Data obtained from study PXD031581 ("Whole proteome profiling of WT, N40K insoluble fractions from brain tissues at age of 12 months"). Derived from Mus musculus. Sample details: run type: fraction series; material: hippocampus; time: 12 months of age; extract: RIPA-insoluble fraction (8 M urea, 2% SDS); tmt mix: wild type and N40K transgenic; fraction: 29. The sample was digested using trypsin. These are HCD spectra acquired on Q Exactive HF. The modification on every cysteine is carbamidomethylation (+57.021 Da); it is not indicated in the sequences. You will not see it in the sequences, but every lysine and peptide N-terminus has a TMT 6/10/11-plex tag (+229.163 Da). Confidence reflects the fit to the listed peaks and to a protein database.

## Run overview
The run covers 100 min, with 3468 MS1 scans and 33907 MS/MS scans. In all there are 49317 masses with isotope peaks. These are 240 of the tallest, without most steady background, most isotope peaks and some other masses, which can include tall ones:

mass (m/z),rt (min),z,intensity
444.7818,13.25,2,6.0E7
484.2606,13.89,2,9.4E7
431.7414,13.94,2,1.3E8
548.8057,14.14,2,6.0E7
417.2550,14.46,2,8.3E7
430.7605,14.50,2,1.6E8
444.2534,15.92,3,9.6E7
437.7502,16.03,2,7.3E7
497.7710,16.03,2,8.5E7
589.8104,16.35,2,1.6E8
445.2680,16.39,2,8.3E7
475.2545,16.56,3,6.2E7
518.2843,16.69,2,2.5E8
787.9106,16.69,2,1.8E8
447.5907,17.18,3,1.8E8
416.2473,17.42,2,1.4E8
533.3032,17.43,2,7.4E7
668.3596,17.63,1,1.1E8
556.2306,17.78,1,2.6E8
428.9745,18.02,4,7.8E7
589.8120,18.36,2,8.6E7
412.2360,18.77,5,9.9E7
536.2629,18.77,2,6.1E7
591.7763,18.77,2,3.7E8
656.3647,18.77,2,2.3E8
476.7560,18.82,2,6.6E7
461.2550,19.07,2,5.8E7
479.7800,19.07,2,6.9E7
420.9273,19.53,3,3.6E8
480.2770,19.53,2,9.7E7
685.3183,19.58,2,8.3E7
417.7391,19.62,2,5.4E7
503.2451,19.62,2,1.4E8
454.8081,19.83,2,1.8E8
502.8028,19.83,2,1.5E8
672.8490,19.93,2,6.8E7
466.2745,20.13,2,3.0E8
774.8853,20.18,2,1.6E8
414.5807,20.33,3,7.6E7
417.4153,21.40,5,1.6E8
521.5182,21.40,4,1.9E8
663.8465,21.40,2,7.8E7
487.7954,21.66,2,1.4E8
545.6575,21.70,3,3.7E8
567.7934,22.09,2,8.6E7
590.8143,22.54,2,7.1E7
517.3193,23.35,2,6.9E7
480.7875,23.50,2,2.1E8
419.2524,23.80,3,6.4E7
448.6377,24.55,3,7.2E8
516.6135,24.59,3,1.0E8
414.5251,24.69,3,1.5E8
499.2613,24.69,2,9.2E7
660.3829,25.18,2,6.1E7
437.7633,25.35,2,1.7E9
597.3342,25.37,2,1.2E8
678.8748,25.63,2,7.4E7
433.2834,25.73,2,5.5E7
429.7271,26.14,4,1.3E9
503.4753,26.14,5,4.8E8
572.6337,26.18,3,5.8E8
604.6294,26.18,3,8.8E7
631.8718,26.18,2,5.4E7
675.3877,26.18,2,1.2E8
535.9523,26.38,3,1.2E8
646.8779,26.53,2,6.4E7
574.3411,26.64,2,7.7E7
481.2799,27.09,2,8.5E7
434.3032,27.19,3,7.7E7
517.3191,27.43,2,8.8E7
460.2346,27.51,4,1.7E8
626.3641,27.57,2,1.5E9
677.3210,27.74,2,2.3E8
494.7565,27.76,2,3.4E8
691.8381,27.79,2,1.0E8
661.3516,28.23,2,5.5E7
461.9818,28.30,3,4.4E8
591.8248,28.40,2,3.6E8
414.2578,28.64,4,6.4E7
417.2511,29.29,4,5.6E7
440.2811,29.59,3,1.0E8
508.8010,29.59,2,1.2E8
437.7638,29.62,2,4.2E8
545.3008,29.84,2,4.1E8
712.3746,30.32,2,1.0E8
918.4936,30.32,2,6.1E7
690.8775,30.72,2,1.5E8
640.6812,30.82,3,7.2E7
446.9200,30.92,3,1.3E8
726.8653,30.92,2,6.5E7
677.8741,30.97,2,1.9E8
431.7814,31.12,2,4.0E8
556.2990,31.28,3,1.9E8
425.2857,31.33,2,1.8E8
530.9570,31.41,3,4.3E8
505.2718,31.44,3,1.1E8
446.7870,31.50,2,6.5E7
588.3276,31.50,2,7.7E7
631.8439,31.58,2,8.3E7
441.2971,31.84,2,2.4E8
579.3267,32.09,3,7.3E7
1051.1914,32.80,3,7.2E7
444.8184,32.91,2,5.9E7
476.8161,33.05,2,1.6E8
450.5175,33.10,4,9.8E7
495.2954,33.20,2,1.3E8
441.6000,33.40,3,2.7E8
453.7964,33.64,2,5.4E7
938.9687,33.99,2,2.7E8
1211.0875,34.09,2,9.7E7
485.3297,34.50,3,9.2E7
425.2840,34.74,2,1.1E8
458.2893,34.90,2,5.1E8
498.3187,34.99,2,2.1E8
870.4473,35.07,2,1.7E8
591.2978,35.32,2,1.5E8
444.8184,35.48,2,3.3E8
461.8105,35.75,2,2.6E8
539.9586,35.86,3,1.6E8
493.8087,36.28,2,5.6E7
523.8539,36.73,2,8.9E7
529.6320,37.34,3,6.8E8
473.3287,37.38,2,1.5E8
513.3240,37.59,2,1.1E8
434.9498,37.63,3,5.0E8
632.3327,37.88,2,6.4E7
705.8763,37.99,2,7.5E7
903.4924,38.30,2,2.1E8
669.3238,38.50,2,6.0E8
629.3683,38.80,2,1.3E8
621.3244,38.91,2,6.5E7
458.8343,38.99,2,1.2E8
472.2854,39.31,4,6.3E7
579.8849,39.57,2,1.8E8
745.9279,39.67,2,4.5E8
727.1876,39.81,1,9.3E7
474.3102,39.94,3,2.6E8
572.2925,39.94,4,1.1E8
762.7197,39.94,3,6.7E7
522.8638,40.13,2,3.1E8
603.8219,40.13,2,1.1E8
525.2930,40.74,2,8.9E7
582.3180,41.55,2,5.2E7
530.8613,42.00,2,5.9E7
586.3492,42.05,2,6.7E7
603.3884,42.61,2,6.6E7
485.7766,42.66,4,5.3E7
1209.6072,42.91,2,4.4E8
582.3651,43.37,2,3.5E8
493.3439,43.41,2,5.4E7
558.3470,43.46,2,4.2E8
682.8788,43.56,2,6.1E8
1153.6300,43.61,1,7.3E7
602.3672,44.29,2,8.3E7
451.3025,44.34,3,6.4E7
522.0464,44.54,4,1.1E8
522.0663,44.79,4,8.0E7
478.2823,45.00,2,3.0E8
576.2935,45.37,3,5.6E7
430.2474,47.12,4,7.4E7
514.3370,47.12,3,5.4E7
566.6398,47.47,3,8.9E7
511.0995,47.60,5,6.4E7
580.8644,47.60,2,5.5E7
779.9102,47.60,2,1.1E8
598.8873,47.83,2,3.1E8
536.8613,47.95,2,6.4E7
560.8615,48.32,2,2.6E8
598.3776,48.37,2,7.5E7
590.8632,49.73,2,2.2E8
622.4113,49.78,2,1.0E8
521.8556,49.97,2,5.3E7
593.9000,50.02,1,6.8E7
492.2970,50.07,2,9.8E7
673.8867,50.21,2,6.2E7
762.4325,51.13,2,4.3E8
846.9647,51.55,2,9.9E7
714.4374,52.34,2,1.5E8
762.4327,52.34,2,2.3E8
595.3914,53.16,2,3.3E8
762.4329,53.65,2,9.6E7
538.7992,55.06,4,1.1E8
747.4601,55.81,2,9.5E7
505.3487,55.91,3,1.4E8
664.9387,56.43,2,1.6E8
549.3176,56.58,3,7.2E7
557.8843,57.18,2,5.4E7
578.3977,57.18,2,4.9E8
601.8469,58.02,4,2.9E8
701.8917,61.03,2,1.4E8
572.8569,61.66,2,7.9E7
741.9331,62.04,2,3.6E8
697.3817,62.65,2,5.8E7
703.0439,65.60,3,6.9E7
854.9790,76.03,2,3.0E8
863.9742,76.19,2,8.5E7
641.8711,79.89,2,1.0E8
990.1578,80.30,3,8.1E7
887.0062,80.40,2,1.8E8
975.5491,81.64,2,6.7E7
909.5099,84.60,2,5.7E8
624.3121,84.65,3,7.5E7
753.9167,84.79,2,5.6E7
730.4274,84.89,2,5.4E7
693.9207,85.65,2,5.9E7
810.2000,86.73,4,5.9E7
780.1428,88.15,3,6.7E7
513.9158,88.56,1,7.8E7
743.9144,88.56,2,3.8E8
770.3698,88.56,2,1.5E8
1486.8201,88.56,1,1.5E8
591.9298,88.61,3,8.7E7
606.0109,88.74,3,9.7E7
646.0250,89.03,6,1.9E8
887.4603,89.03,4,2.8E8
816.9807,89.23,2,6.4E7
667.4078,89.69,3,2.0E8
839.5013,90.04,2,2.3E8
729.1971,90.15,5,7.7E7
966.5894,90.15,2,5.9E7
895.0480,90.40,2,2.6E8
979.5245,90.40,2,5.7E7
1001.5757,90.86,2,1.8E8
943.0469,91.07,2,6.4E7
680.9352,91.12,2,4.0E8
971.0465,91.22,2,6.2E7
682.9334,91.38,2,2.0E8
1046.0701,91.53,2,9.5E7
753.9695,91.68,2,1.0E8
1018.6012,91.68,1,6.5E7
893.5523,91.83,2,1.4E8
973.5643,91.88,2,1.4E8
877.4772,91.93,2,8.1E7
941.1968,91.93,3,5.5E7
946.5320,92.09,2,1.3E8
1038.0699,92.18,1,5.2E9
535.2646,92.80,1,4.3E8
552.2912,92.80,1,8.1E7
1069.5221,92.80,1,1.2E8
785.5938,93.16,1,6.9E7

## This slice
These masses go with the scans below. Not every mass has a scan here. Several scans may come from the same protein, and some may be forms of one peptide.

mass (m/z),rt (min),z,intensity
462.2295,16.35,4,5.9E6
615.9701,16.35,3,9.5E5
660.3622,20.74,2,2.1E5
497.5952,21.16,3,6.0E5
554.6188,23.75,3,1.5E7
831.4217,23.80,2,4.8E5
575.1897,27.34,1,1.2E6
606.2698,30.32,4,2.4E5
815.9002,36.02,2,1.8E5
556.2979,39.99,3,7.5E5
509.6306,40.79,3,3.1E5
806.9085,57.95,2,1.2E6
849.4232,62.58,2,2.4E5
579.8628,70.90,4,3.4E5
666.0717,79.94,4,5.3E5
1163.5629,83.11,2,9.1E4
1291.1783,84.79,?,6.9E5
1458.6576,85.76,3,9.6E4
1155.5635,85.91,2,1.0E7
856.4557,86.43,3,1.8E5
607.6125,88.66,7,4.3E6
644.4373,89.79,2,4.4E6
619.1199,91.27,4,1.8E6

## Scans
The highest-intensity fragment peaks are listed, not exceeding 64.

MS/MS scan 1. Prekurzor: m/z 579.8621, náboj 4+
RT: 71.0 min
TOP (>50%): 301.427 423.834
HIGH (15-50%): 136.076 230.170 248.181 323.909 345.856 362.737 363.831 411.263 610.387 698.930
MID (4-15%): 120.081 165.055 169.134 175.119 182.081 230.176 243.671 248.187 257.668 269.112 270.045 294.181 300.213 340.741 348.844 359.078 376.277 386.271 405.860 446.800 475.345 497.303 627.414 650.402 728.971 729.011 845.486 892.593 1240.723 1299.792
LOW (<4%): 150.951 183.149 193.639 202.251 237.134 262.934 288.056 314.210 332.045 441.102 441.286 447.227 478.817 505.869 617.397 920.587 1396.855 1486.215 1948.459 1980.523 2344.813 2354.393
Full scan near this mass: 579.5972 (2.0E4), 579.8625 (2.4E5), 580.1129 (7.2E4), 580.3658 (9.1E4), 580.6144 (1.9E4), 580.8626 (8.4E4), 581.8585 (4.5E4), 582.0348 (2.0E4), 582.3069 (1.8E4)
Fragment ions:
m/z 136.076: imm. Y
m/z 182.081: y1
m/z 193.639: b1²⁺
m/z 230.170: whole tag
m/z 257.668: b2²⁺
m/z 269.112: y2
m/z 294.181: internal-PPV
m/z 314.210: b3²⁺
m/z 362.737: b4²⁺
m/z 386.271: b1
m/z 411.263: b5²⁺
m/z 497.303: b2-NH3
m/z 610.387: b3-NH3
m/z 627.414: b3
m/z 650.402: y9²⁺
m/z 698.930: y10²⁺
m/z 845.486: y7
m/z 892.593: a6
m/z 920.587: b6
m/z 1299.792: y9
m/z 1396.855: y10
First choice: RQLPPVPPKPRPLLSY
Conf.: very strong

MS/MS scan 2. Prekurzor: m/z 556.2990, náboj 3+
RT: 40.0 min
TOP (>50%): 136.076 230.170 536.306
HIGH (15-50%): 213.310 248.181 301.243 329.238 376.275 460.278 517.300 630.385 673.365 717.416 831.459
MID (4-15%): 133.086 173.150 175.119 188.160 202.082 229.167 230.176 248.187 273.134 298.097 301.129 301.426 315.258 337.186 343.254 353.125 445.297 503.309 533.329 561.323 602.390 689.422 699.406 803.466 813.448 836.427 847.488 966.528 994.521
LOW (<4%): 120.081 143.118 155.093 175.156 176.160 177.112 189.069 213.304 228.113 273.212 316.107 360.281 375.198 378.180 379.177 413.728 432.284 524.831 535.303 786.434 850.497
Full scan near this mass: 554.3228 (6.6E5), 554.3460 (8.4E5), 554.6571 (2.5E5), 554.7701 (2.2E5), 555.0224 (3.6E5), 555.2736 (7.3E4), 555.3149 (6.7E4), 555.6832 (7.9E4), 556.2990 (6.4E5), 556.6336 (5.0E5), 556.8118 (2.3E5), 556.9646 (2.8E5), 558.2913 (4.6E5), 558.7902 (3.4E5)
Fragment ions:
m/z 136.076: imm. Y
m/z 189.069: internal-MG
m/z 202.082: internal-SN
m/z 230.170: whole tag
m/z 273.134: internal-YH-CO
m/z 298.097: internal-HC
m/z 301.129: internal-YH
m/z 301.243: a1
m/z 329.238: b1
m/z 337.186: y3²⁺
m/z 376.275: y1
m/z 432.284: a2
m/z 460.278: b2
m/z 517.300: b3
m/z 536.306: y2
m/z 602.390: a4
m/z 630.385: b4
m/z 673.365: y3
m/z 689.422: a5
m/z 699.406: b5-H2O
m/z 717.416: b5
m/z 803.466: a6
m/z 813.448: b6-H2O
m/z 831.459: b6
m/z 836.427: y4
m/z 966.528: a7
m/z 994.521: b7
First choice: VMGLSNYHCK
Conf.: very strong

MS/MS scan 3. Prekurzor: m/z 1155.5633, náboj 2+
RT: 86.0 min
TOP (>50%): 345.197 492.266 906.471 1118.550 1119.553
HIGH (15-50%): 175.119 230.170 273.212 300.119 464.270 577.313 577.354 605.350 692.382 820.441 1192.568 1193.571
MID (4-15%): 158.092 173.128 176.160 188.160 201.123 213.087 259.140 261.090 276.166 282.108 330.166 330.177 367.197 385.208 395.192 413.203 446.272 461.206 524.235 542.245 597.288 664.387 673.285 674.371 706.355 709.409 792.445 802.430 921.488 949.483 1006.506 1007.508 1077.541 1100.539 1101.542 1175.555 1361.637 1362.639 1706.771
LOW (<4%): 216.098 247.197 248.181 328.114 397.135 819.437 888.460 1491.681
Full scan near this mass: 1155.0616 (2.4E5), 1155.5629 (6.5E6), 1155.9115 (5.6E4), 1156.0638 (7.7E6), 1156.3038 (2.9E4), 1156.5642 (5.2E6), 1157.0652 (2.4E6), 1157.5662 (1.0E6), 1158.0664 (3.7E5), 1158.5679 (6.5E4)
Fragment ions:
m/z 158.092: y1-NH3
m/z 173.128: internal-LS-CO
m/z 175.119: y1
m/z 201.123: internal-LS
m/z 213.087: internal-DP
m/z 216.098: internal-SQ
m/z 230.170: whole tag
m/z 259.140: y2-NH3
m/z 261.090: internal-EM
m/z 276.166: y2
m/z 282.108: internal-PDS-H2O
m/z 300.119: internal-PDS
m/z 328.114: internal-DPD
m/z 330.166: internal-SIE
m/z 330.177: y3-NH3
m/z 345.197: b1
m/z 413.203: internal-PDSI
m/z 446.272: y4
m/z 461.206: internal-SIEM
m/z 464.270: a2
m/z 492.266: b2
m/z 542.245: internal-PDSIE
m/z 577.313: y5
m/z 577.354: a3
m/z 605.350: b3
m/z 664.387: a4
m/z 673.285: internal-PDSIEM
m/z 674.371: b4-H2O
m/z 692.382: b4
m/z 706.355: y6
m/z 792.445: a5
m/z 802.430: b5-H2O
m/z 819.437: y7
m/z 820.441: b5
m/z 888.460: y8-H2O
m/z 906.471: y8
m/z 921.488: a6
m/z 949.483: b6
m/z 1006.506: b7
m/z 1007.508: b7 M+1
m/z 1077.541: b8
m/z 1100.539: y10-H2O
m/z 1101.542: y10-H2O M+1
m/z 1118.550: y10
m/z 1119.553: y10 M+1
m/z 1192.568: b9
m/z 1193.571: b9 M+1
m/z 1361.637: y13
m/z 1362.639: y13 M+1
m/z 1491.681: b12
First choice: DFLSQEGADPDSIEMVATR
Conf.: very strong

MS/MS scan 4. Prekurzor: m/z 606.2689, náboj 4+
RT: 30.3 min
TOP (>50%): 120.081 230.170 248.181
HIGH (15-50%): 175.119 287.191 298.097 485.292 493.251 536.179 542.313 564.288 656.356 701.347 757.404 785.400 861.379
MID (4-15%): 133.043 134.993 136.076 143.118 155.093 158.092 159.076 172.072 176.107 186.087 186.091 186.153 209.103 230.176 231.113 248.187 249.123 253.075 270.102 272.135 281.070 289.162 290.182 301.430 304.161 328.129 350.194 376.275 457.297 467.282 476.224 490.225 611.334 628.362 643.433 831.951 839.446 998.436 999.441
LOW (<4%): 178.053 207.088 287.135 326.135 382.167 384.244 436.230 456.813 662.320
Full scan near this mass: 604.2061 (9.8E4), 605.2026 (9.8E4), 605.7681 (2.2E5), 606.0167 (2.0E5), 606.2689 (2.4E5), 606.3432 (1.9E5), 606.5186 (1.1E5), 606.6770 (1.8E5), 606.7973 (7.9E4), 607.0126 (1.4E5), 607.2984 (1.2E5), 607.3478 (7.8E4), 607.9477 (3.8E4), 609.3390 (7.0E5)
Fragment ions:
m/z 120.081: imm. F
m/z 133.043: imm. C(cam)
m/z 158.092: y1-NH3
m/z 175.119: y1
m/z 230.170: whole tag
m/z 272.135: y3-NH3
m/z 287.135: internal-TGQ
m/z 289.162: y3
m/z 436.230: y4
m/z 476.224: y5-NH3
m/z 493.251: y5
m/z 564.288: y6
m/z 701.347: y7
m/z 861.379: y8
m/z 998.436: y9
m/z 999.441: y9 M+1
First choice: PTCNEFTGQCHCHAGFGGR
Conf.: strong

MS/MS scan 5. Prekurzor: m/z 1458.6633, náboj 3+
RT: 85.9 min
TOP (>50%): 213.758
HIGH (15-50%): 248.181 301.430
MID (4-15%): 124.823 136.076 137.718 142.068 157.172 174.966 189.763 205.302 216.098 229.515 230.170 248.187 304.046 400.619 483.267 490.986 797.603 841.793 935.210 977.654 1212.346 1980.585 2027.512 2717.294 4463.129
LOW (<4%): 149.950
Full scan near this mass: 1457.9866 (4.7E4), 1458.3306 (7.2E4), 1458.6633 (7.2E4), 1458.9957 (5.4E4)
Fragment ions: no assignments
First choice: unidentified

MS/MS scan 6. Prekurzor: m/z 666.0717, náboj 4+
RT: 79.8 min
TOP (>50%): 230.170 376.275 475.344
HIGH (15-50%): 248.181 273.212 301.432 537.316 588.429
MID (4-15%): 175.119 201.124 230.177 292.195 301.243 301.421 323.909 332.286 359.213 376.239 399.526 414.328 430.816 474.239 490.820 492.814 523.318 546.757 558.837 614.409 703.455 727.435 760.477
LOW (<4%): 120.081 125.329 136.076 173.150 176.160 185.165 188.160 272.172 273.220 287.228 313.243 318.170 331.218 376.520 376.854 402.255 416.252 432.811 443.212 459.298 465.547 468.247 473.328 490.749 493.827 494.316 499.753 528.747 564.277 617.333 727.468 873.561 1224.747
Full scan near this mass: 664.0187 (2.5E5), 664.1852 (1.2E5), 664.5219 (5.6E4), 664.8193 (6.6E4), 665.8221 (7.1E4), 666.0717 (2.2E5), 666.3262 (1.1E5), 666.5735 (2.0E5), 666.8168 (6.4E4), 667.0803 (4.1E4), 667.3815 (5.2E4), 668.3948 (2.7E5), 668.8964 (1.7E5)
Fragment ions: no assignments
First choice: no peptide assigned

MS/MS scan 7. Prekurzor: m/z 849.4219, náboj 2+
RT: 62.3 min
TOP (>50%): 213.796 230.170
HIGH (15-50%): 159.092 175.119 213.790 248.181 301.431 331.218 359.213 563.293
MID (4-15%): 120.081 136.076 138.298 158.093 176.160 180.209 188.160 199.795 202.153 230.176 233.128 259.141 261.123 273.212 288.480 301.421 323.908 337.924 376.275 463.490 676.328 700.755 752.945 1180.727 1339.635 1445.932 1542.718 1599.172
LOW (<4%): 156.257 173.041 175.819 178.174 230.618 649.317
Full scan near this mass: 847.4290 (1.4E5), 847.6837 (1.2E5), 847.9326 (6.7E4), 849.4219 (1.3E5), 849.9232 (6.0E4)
Fragment ions: no assignments
First choice: unassigned

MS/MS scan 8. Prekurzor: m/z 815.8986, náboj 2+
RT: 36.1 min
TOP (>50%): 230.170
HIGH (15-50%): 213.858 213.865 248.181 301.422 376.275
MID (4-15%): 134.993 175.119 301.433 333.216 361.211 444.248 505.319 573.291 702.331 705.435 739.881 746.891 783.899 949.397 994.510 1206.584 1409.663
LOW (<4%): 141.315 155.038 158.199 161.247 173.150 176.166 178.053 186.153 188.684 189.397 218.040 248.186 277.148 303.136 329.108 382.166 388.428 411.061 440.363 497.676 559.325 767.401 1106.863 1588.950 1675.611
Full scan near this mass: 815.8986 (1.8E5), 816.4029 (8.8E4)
Fragment ions:
m/z 230.170: whole tag
m/z 333.216: a1
m/z 361.211: b1
m/z 376.275: y1
m/z 444.248: b2-CH4SO
m/z 505.319: y2
m/z 573.291: b3-CH4SO
m/z 702.331: b4-CH4SO
m/z 705.435: y4
m/z 783.899: prec-CH4SO²⁺
m/z 949.397: b6-CH4SO
m/z 994.510: y6
m/z 1206.584: y8-CH4SO
First choice: MM[Oxidation]EECSLEK
Conf.: strong

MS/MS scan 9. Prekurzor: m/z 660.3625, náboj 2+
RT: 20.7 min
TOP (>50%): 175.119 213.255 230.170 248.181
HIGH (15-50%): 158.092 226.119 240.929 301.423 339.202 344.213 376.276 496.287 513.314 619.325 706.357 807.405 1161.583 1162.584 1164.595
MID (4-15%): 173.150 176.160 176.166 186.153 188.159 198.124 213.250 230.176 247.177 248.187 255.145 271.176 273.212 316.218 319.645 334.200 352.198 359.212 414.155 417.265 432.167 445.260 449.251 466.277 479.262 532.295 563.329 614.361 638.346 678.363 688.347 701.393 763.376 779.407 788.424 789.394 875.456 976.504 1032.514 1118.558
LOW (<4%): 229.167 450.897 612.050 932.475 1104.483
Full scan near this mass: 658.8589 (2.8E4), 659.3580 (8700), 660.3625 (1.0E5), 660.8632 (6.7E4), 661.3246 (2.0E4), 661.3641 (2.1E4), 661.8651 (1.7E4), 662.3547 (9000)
Fragment ions:
m/z 158.092: y1-NH3
m/z 175.119: y1
m/z 230.170: whole tag
m/z 271.176: y2-NH3
m/z 316.218: a1
m/z 339.202: internal-PQL
m/z 344.213: b1
m/z 417.265: a2
m/z 445.260: b2
m/z 496.287: y4-NH3
m/z 513.314: y4
m/z 532.295: b3
m/z 614.361: y5
m/z 619.325: b4
m/z 678.363: a5
m/z 688.347: b5-H2O
m/z 701.393: y6
m/z 706.357: b5
m/z 779.407: a6
m/z 788.424: y7
m/z 789.394: b6-H2O
m/z 807.405: b6
m/z 875.456: y8
m/z 976.504: y9
m/z 1032.514: b8
First choice: NTSSSTPQLR
Conf.: very strong

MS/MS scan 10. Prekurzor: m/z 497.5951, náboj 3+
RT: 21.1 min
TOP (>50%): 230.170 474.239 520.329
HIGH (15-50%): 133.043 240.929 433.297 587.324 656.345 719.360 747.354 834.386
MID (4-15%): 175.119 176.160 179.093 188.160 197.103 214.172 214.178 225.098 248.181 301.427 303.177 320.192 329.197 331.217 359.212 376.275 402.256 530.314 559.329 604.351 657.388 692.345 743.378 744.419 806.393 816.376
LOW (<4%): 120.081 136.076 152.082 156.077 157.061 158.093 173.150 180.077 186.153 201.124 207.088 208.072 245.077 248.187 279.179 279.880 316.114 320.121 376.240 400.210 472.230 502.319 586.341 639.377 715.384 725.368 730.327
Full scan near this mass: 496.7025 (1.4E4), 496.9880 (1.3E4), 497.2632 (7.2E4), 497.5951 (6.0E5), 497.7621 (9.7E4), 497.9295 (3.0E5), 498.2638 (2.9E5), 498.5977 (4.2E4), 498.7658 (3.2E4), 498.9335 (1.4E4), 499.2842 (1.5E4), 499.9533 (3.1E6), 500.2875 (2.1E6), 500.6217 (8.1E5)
Fragment ions:
m/z 133.043: imm. C(cam)
m/z 197.103: internal-SH-CO
m/z 207.088: internal-SH-H2O
m/z 225.098: internal-SH
m/z 230.170: whole tag
m/z 320.192: y4-H2O²⁺
m/z 329.197: y4²⁺
m/z 331.217: a1
m/z 359.212: b1
m/z 376.275: y1
m/z 433.297: y2
m/z 474.239: b2
m/z 502.319: y3-H2O
m/z 520.329: y3
m/z 559.329: a3
m/z 587.324: b3
m/z 639.377: y4-H2O
m/z 657.388: y4
m/z 719.360: a4
m/z 744.419: y5
m/z 747.354: b4
m/z 806.393: a5
m/z 816.376: b5-H2O
m/z 834.386: b5
First choice: EDLCSHSGK
Conf.: very strong

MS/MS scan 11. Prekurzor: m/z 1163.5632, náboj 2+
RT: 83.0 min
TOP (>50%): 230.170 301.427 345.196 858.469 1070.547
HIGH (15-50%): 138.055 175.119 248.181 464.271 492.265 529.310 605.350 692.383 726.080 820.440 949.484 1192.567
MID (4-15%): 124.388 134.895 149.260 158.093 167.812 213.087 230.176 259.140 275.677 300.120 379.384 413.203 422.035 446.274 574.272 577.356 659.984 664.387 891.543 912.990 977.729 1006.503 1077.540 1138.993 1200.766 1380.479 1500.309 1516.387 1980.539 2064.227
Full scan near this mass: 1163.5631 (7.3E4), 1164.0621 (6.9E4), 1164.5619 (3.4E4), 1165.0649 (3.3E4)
Compared with scan 3, the neutral mass is about 16.00 Da heavier. Recurring here: scan 3's b4, b5, b6, b7, b8, b9, y1 and y4.
Fragment ions:
m/z 158.093: y1-NH3
m/z 175.119: y1
m/z 230.170: whole tag
m/z 259.140: y2-NH3
m/z 300.120: internal-PDS
m/z 345.196: b1
m/z 413.203: internal-PDSI
m/z 446.274: y4
m/z 464.271: a2
m/z 492.265: b2
m/z 529.310: y5-CH4SO
m/z 577.356: a3
m/z 605.350: b3
m/z 664.387: a4
m/z 692.383: b4
m/z 820.440: b5
m/z 858.469: y8-CH4SO
m/z 949.484: b6
m/z 1006.503: b7
m/z 1070.547: y10-CH4SO
m/z 1077.540: b8
m/z 1192.567: b9
First choice: DFLSQEGADPDSIEM[Oxidation]VATR
Conf.: very strong

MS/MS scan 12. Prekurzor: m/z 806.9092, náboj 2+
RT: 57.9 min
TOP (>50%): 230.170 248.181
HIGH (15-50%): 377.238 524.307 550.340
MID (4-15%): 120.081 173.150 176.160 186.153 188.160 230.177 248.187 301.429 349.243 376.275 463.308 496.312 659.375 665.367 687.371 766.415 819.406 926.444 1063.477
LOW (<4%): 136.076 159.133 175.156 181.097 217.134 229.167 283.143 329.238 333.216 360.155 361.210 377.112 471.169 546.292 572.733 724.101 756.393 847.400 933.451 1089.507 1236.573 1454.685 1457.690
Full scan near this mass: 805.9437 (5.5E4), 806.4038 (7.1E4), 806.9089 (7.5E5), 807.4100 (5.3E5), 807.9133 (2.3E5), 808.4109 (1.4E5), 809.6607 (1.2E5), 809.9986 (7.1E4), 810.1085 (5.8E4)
Fragment ions:
m/z 120.081: imm. F
m/z 136.076: imm. Y
m/z 230.170: whole tag
m/z 349.243: a1
m/z 376.275: y1
m/z 377.112: internal-CTD
m/z 377.238: b1
m/z 463.308: y2
m/z 471.169: internal-FYC
m/z 496.312: a2
m/z 524.307: b2
m/z 550.340: y3
m/z 659.375: a3
m/z 665.367: y4
m/z 687.371: b3
m/z 766.415: y5
m/z 819.406: a4
m/z 847.400: b4
m/z 926.444: y6
m/z 1063.477: b6
m/z 1089.507: y7
m/z 1236.573: y8
First choice: FFYCTDSSK
Conf.: very strong

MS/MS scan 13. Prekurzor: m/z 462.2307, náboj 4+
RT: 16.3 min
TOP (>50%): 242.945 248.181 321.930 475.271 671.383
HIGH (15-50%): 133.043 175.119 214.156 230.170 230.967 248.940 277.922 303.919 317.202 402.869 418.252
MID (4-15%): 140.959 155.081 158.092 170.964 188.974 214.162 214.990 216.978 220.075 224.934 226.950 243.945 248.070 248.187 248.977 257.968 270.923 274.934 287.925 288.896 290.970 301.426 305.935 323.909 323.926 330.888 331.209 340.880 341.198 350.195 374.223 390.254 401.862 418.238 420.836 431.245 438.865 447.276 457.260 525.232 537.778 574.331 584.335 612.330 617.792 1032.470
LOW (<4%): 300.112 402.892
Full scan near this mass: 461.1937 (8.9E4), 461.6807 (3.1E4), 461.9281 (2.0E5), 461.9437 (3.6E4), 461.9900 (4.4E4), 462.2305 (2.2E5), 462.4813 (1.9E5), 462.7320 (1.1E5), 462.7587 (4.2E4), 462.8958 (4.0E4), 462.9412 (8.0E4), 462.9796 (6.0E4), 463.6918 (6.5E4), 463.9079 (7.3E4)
Fragment ions:
m/z 133.043: imm. C(cam)
m/z 158.092: y1-NH3
m/z 175.119: y1
m/z 230.170: whole tag
m/z 317.202: b1
m/z 331.209: y3
m/z 390.254: a2
m/z 418.238: y4
m/z 418.252: b2
m/z 447.276: a3
m/z 457.260: b3-H2O
m/z 475.271: b3
m/z 537.778: y10²⁺
m/z 574.331: y6
m/z 584.335: a4
m/z 612.330: b4
m/z 617.792: y11²⁺
m/z 671.383: y7
First choice: STGHCSCRPGVSGVR
Conf.: very strong

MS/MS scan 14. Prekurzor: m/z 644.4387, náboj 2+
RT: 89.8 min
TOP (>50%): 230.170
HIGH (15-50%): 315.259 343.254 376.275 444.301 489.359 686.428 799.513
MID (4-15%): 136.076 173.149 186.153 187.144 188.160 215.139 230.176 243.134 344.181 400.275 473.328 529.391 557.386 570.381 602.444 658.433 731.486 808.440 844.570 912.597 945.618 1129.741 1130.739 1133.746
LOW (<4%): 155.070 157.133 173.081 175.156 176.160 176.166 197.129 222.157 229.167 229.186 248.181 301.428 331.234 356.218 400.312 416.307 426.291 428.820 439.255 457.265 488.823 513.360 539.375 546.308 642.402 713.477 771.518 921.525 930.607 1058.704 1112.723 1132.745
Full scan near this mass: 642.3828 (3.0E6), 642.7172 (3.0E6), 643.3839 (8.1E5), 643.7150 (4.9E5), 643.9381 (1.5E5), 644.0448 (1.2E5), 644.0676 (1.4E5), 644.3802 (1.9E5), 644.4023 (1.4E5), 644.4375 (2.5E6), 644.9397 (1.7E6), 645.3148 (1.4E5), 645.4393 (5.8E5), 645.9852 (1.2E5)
Fragment ions:
m/z 187.144: internal-TI-CO
m/z 197.129: internal-TI-H2O
m/z 215.139: internal-TI
m/z 230.170: whole tag
m/z 243.134: internal-IE
m/z 315.259: a1
m/z 343.254: b1
m/z 344.181: internal-TIE
m/z 356.218: internal-IEI
m/z 376.275: y1
m/z 416.307: a2
m/z 426.291: b2-H2O
m/z 444.301: b2
m/z 457.265: internal-TIEI
m/z 489.359: y2
m/z 529.391: a3
m/z 539.375: b3-H2O
m/z 557.386: b3
m/z 602.444: y3
m/z 658.433: a4
m/z 686.428: b4
m/z 713.477: y4-H2O
m/z 731.486: y4
m/z 771.518: a5
m/z 799.513: b5
m/z 844.570: y5
m/z 912.597: b6
m/z 945.618: y6
First choice: ITIEILK
Conf.: weak
Could also be: ITLELLK (very weak)
The I/L forms fit the peaks equally well.
Looks chimeric with: TSQVYLIVQVPPK [z=3] - y2 473.328, b3 546.308, y3 570.381, b5 808.440, b6 921.525

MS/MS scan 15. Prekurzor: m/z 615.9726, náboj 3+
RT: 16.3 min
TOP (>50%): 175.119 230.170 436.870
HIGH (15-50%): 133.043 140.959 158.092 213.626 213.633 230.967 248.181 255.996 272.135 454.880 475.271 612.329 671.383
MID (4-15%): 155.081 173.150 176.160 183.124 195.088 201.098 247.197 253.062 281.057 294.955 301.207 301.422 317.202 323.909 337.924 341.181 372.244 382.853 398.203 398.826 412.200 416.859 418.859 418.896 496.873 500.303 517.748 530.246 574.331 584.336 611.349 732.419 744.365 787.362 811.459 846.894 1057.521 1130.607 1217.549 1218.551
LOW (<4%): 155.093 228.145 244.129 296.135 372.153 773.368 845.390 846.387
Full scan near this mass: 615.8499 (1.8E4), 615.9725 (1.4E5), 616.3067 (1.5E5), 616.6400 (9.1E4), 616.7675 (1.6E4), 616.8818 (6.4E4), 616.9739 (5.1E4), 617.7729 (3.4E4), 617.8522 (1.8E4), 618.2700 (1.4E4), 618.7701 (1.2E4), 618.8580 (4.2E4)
Same neutral mass as scan 13, in a different charge state and at about the same time. Shared peaks include that scan's b1, b3, b4, y1, y6 and y7.
Fragment ions:
m/z 133.043: imm. C(cam)
m/z 158.092: y1-NH3
m/z 175.119: y1
m/z 230.170: whole tag
m/z 244.129: internal-GVS
m/z 296.135: internal-TGH
m/z 317.202: b1
m/z 341.181: internal-PGVS
m/z 398.203: internal-PGVSG
m/z 475.271: b3
m/z 574.331: y6
m/z 584.336: a4
m/z 612.329: b4
m/z 671.383: y7
m/z 1057.521: y10-NH3
m/z 1217.549: y11-NH3
m/z 1218.551: y11-NH3 M+1
First choice: STGHCSCRPGVSGVR
Conf.: strong

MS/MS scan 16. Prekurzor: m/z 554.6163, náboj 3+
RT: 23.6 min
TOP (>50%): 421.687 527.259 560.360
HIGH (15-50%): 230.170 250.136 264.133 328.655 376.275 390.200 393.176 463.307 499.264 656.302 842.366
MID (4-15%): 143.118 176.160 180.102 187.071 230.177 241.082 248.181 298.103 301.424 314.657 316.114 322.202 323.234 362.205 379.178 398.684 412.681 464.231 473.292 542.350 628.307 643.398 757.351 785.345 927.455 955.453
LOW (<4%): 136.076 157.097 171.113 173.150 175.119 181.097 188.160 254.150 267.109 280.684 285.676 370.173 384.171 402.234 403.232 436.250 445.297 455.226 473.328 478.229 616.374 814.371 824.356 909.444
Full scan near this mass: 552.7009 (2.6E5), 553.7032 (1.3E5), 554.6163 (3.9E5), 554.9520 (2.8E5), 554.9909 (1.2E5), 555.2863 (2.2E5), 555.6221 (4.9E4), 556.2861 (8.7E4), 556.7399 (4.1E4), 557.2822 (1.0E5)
Fragment ions:
m/z 143.118: internal-GL-CO
m/z 171.113: internal-GL
m/z 187.071: internal-EG
m/z 230.170: whole tag
m/z 264.133: b2²⁺
m/z 267.109: internal-HE
m/z 280.684: y3²⁺
m/z 298.103: internal-EEG-H2O
m/z 316.114: internal-EEG
m/z 328.655: b3²⁺
m/z 362.205: a1
m/z 376.275: y1
m/z 384.171: b4-H2O²⁺
m/z 390.200: b1
m/z 393.176: b4²⁺
m/z 402.234: y5-NH3²⁺
m/z 412.681: b5-H2O²⁺
m/z 421.687: b5²⁺
m/z 445.297: y2-H2O
m/z 463.307: y2
m/z 478.229: b6²⁺
m/z 499.264: a2
m/z 527.259: b2
m/z 542.350: y3-H2O
m/z 560.360: y3
m/z 628.307: a3
m/z 643.398: y4-CH4SO
m/z 656.302: b3
m/z 757.351: a4
m/z 785.345: b4
m/z 814.371: a5
m/z 824.356: b5-H2O
m/z 842.366: b5
m/z 927.455: a6
m/z 955.453: b6
First choice: CHEEGLM[Oxidation]PSK
Conf.: very strong

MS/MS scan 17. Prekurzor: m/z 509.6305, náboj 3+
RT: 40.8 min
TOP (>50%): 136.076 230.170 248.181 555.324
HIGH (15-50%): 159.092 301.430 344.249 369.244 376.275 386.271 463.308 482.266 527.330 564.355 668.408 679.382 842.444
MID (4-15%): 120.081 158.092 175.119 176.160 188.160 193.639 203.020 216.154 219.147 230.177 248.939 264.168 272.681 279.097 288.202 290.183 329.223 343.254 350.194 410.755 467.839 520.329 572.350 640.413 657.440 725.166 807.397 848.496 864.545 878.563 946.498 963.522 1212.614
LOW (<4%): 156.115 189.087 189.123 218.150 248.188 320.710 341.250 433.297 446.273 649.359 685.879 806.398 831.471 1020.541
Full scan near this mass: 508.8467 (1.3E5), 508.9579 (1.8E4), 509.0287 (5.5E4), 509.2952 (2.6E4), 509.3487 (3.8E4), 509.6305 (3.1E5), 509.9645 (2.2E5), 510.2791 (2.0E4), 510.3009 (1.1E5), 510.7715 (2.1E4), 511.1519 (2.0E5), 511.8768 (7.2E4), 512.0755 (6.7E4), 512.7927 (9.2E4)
Fragment ions:
m/z 136.076: imm. Y
m/z 159.092: imm. W
m/z 189.087: internal-TS
m/z 193.639: b1²⁺
m/z 230.170: whole tag
m/z 279.097: internal-YD
m/z 376.275: y1
m/z 386.271: b1
m/z 463.308: y2
m/z 482.266: b5²⁺
m/z 555.324: b2-NH3
m/z 564.355: y3
m/z 572.350: b2
m/z 657.440: a3
m/z 668.408: b3-NH3
m/z 679.382: y4
m/z 831.471: b4-NH3
m/z 842.444: y5
m/z 848.496: b4
m/z 946.498: b5-NH3
m/z 963.522: b5
First choice: RWIYDTSK
Conf.: very strong

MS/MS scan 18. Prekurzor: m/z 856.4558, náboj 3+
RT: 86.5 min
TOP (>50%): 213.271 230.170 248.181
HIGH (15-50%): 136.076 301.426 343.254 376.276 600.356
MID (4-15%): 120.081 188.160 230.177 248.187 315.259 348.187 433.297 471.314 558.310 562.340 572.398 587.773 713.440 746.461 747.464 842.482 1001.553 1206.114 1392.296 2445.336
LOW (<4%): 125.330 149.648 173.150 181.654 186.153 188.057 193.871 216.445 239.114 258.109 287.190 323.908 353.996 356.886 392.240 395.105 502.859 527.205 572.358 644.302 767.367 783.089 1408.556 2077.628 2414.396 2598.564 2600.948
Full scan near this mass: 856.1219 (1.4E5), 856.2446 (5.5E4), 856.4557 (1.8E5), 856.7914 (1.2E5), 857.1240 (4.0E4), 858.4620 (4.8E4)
Fragment ions:
m/z 136.076: imm. Y
m/z 230.170: whole tag
m/z 315.259: a1
m/z 343.254: b1
m/z 376.276: y1
m/z 433.297: y2
m/z 471.314: b2
m/z 562.340: y3
m/z 572.358: a3
m/z 600.356: b3
m/z 713.440: b4
m/z 746.461: y5
m/z 747.464: y5 M+1
m/z 842.482: b5
First choice: LQELEGTYEENERALEGK isolated at M+1
Conf.: very strong

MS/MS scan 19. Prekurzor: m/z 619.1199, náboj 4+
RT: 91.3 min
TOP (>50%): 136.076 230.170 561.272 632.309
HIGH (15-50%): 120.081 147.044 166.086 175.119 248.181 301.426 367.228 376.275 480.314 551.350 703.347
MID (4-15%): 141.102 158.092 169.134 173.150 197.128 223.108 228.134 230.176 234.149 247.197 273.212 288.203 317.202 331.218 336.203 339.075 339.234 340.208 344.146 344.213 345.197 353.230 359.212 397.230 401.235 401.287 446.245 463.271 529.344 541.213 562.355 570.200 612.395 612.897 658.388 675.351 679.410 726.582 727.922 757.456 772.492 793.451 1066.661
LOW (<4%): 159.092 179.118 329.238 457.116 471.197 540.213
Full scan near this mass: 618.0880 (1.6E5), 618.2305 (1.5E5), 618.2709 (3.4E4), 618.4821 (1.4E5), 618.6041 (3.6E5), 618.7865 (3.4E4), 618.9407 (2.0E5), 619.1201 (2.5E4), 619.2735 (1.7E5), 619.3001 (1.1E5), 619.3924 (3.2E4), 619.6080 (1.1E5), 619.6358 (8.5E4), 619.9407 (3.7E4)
Fragment ions:
m/z 159.092: imm. W
m/z 230.170: whole tag
m/z 339.234: a1
m/z 340.208: b4²⁺
m/z 367.228: b1
m/z 376.275: y1
m/z 397.230: b5²⁺
m/z 480.314: b2
m/z 551.350: b3
m/z 562.355: y2
m/z 612.395: y8²⁺
m/z 612.897: y8²⁺ M+1
m/z 679.410: b4
m/z 772.492: y4
m/z 793.451: b5
First choice: HLAQNLIDDVPVRPLWK isolated at M+1
Conf.: very strong

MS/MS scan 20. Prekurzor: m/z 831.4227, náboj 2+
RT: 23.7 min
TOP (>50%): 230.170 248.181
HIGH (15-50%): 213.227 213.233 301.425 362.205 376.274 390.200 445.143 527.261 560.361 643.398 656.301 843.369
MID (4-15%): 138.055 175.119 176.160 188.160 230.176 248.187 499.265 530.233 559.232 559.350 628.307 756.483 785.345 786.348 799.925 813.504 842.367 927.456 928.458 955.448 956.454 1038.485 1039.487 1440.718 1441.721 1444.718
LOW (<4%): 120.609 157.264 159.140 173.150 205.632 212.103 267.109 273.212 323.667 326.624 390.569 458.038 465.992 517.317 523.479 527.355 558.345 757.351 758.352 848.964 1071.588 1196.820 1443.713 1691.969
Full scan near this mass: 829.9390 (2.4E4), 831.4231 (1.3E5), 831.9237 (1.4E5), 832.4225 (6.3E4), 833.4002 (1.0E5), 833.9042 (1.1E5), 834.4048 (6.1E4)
The same neutral mass as scan 16, at another charge and at about the same time. Shared peaks include that scan's b1, b2, b3, b4, b5, b6, y1 and y3.
Fragment ions:
m/z 230.170: whole tag
m/z 362.205: a1
m/z 376.274: y1
m/z 390.200: b1
m/z 499.265: a2
m/z 527.261: b2
m/z 560.361: y3
m/z 628.307: a3
m/z 643.398: y4-CH4SO
m/z 656.301: b3
m/z 756.483: y5-CH4SO
m/z 757.351: a4
m/z 785.345: b4
m/z 813.504: y6-CH4SO
m/z 842.367: b5
m/z 927.456: a6
m/z 928.458: a6 M+1
m/z 955.448: b6
m/z 956.454: b6 M+1
m/z 1038.485: b7-CH4SO
m/z 1071.588: y8-CH4SO
First choice: CHEEGLM[Oxidation]PSK
Conf.: very strong

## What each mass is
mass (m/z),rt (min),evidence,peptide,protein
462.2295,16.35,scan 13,STGHCSCRPGVSGVR,Lamb2
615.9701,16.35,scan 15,STGHCSCRPGVSGVR,Lamb2
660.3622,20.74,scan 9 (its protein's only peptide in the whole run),NTSSSTPQLR,Trpm7 (rests on one peptide)
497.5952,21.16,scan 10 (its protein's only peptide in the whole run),EDLCSHSGK,Rasa2 (rests on one peptide)
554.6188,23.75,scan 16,CHEEGLM[Oxidation]PSK,Lamb2
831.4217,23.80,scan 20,CHEEGLM[Oxidation]PSK,Lamb2
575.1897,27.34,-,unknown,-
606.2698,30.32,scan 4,PTCNEFTGQCHCHAGFGGR,Lamb2
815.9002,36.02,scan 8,MM[Oxidation]EECSLEK,Cacna1e
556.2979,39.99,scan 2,VMGLSNYHCK,Vcpip1
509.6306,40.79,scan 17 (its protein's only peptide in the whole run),RWIYDTSK,Ig kappa chain V-VI region NQ2-48.2.2 (P04941) (rests on one peptide)
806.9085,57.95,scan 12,FFYCTDSSK,Cacna1e
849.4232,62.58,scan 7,unknown,-
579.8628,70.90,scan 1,RQLPPVPPKPRPLLSY,Cacna1e
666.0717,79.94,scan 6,unknown,-
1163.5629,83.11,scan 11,DFLSQEGADPDSIEM[Oxidation]VATR,Lamb2
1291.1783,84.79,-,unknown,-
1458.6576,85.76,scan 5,unknown,-
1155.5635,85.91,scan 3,DFLSQEGADPDSIEMVATR,Lamb2
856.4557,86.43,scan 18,LQELEGTYEENERALEGK isolated at M+1,Lamb2
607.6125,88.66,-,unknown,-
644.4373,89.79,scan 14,ITIEILK (I or L uncertain),Vcpip1 (or a close relative)
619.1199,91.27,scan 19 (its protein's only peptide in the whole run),HLAQNLIDDVPVRPLWK isolated at M+1,Trpm7 (rests on one peptide)

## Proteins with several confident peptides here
- Scans 1, 8 and 12: 3 peptides of Voltage-dependent R-type calcium channel subunit alpha-1E (Cacna1e, Q61290). These scans cover residues 1318-1326, 1436-1444 and 2117-2132 of its 2272 residues.
- Scans 2 and 14: 2 peptides of Deubiquitinating protein VCPIP1 (Vcpip1, Q8CDG3). These scans cover residues 118-127 and 845-851 of its 1220 residues. 1 of the peptides could also come from a close relative.
- Scans 3, 4, 11, 13, 15, 16, 18 and 20: 5 peptides of Laminin subunit beta-2 (Lamb2, Q61292). These scans cover residues 750-759, 1106-1124, 1159-1173, 1522-1540 and 1753-1770 of its 1799 residues.
- Scans 9 and 19: 2 peptides of Transient receptor potential cation channel subfamily M member 7 (Trpm7, Q923J1). These scans cover residues 550-559 and 1273-1289 of its 1863 residues.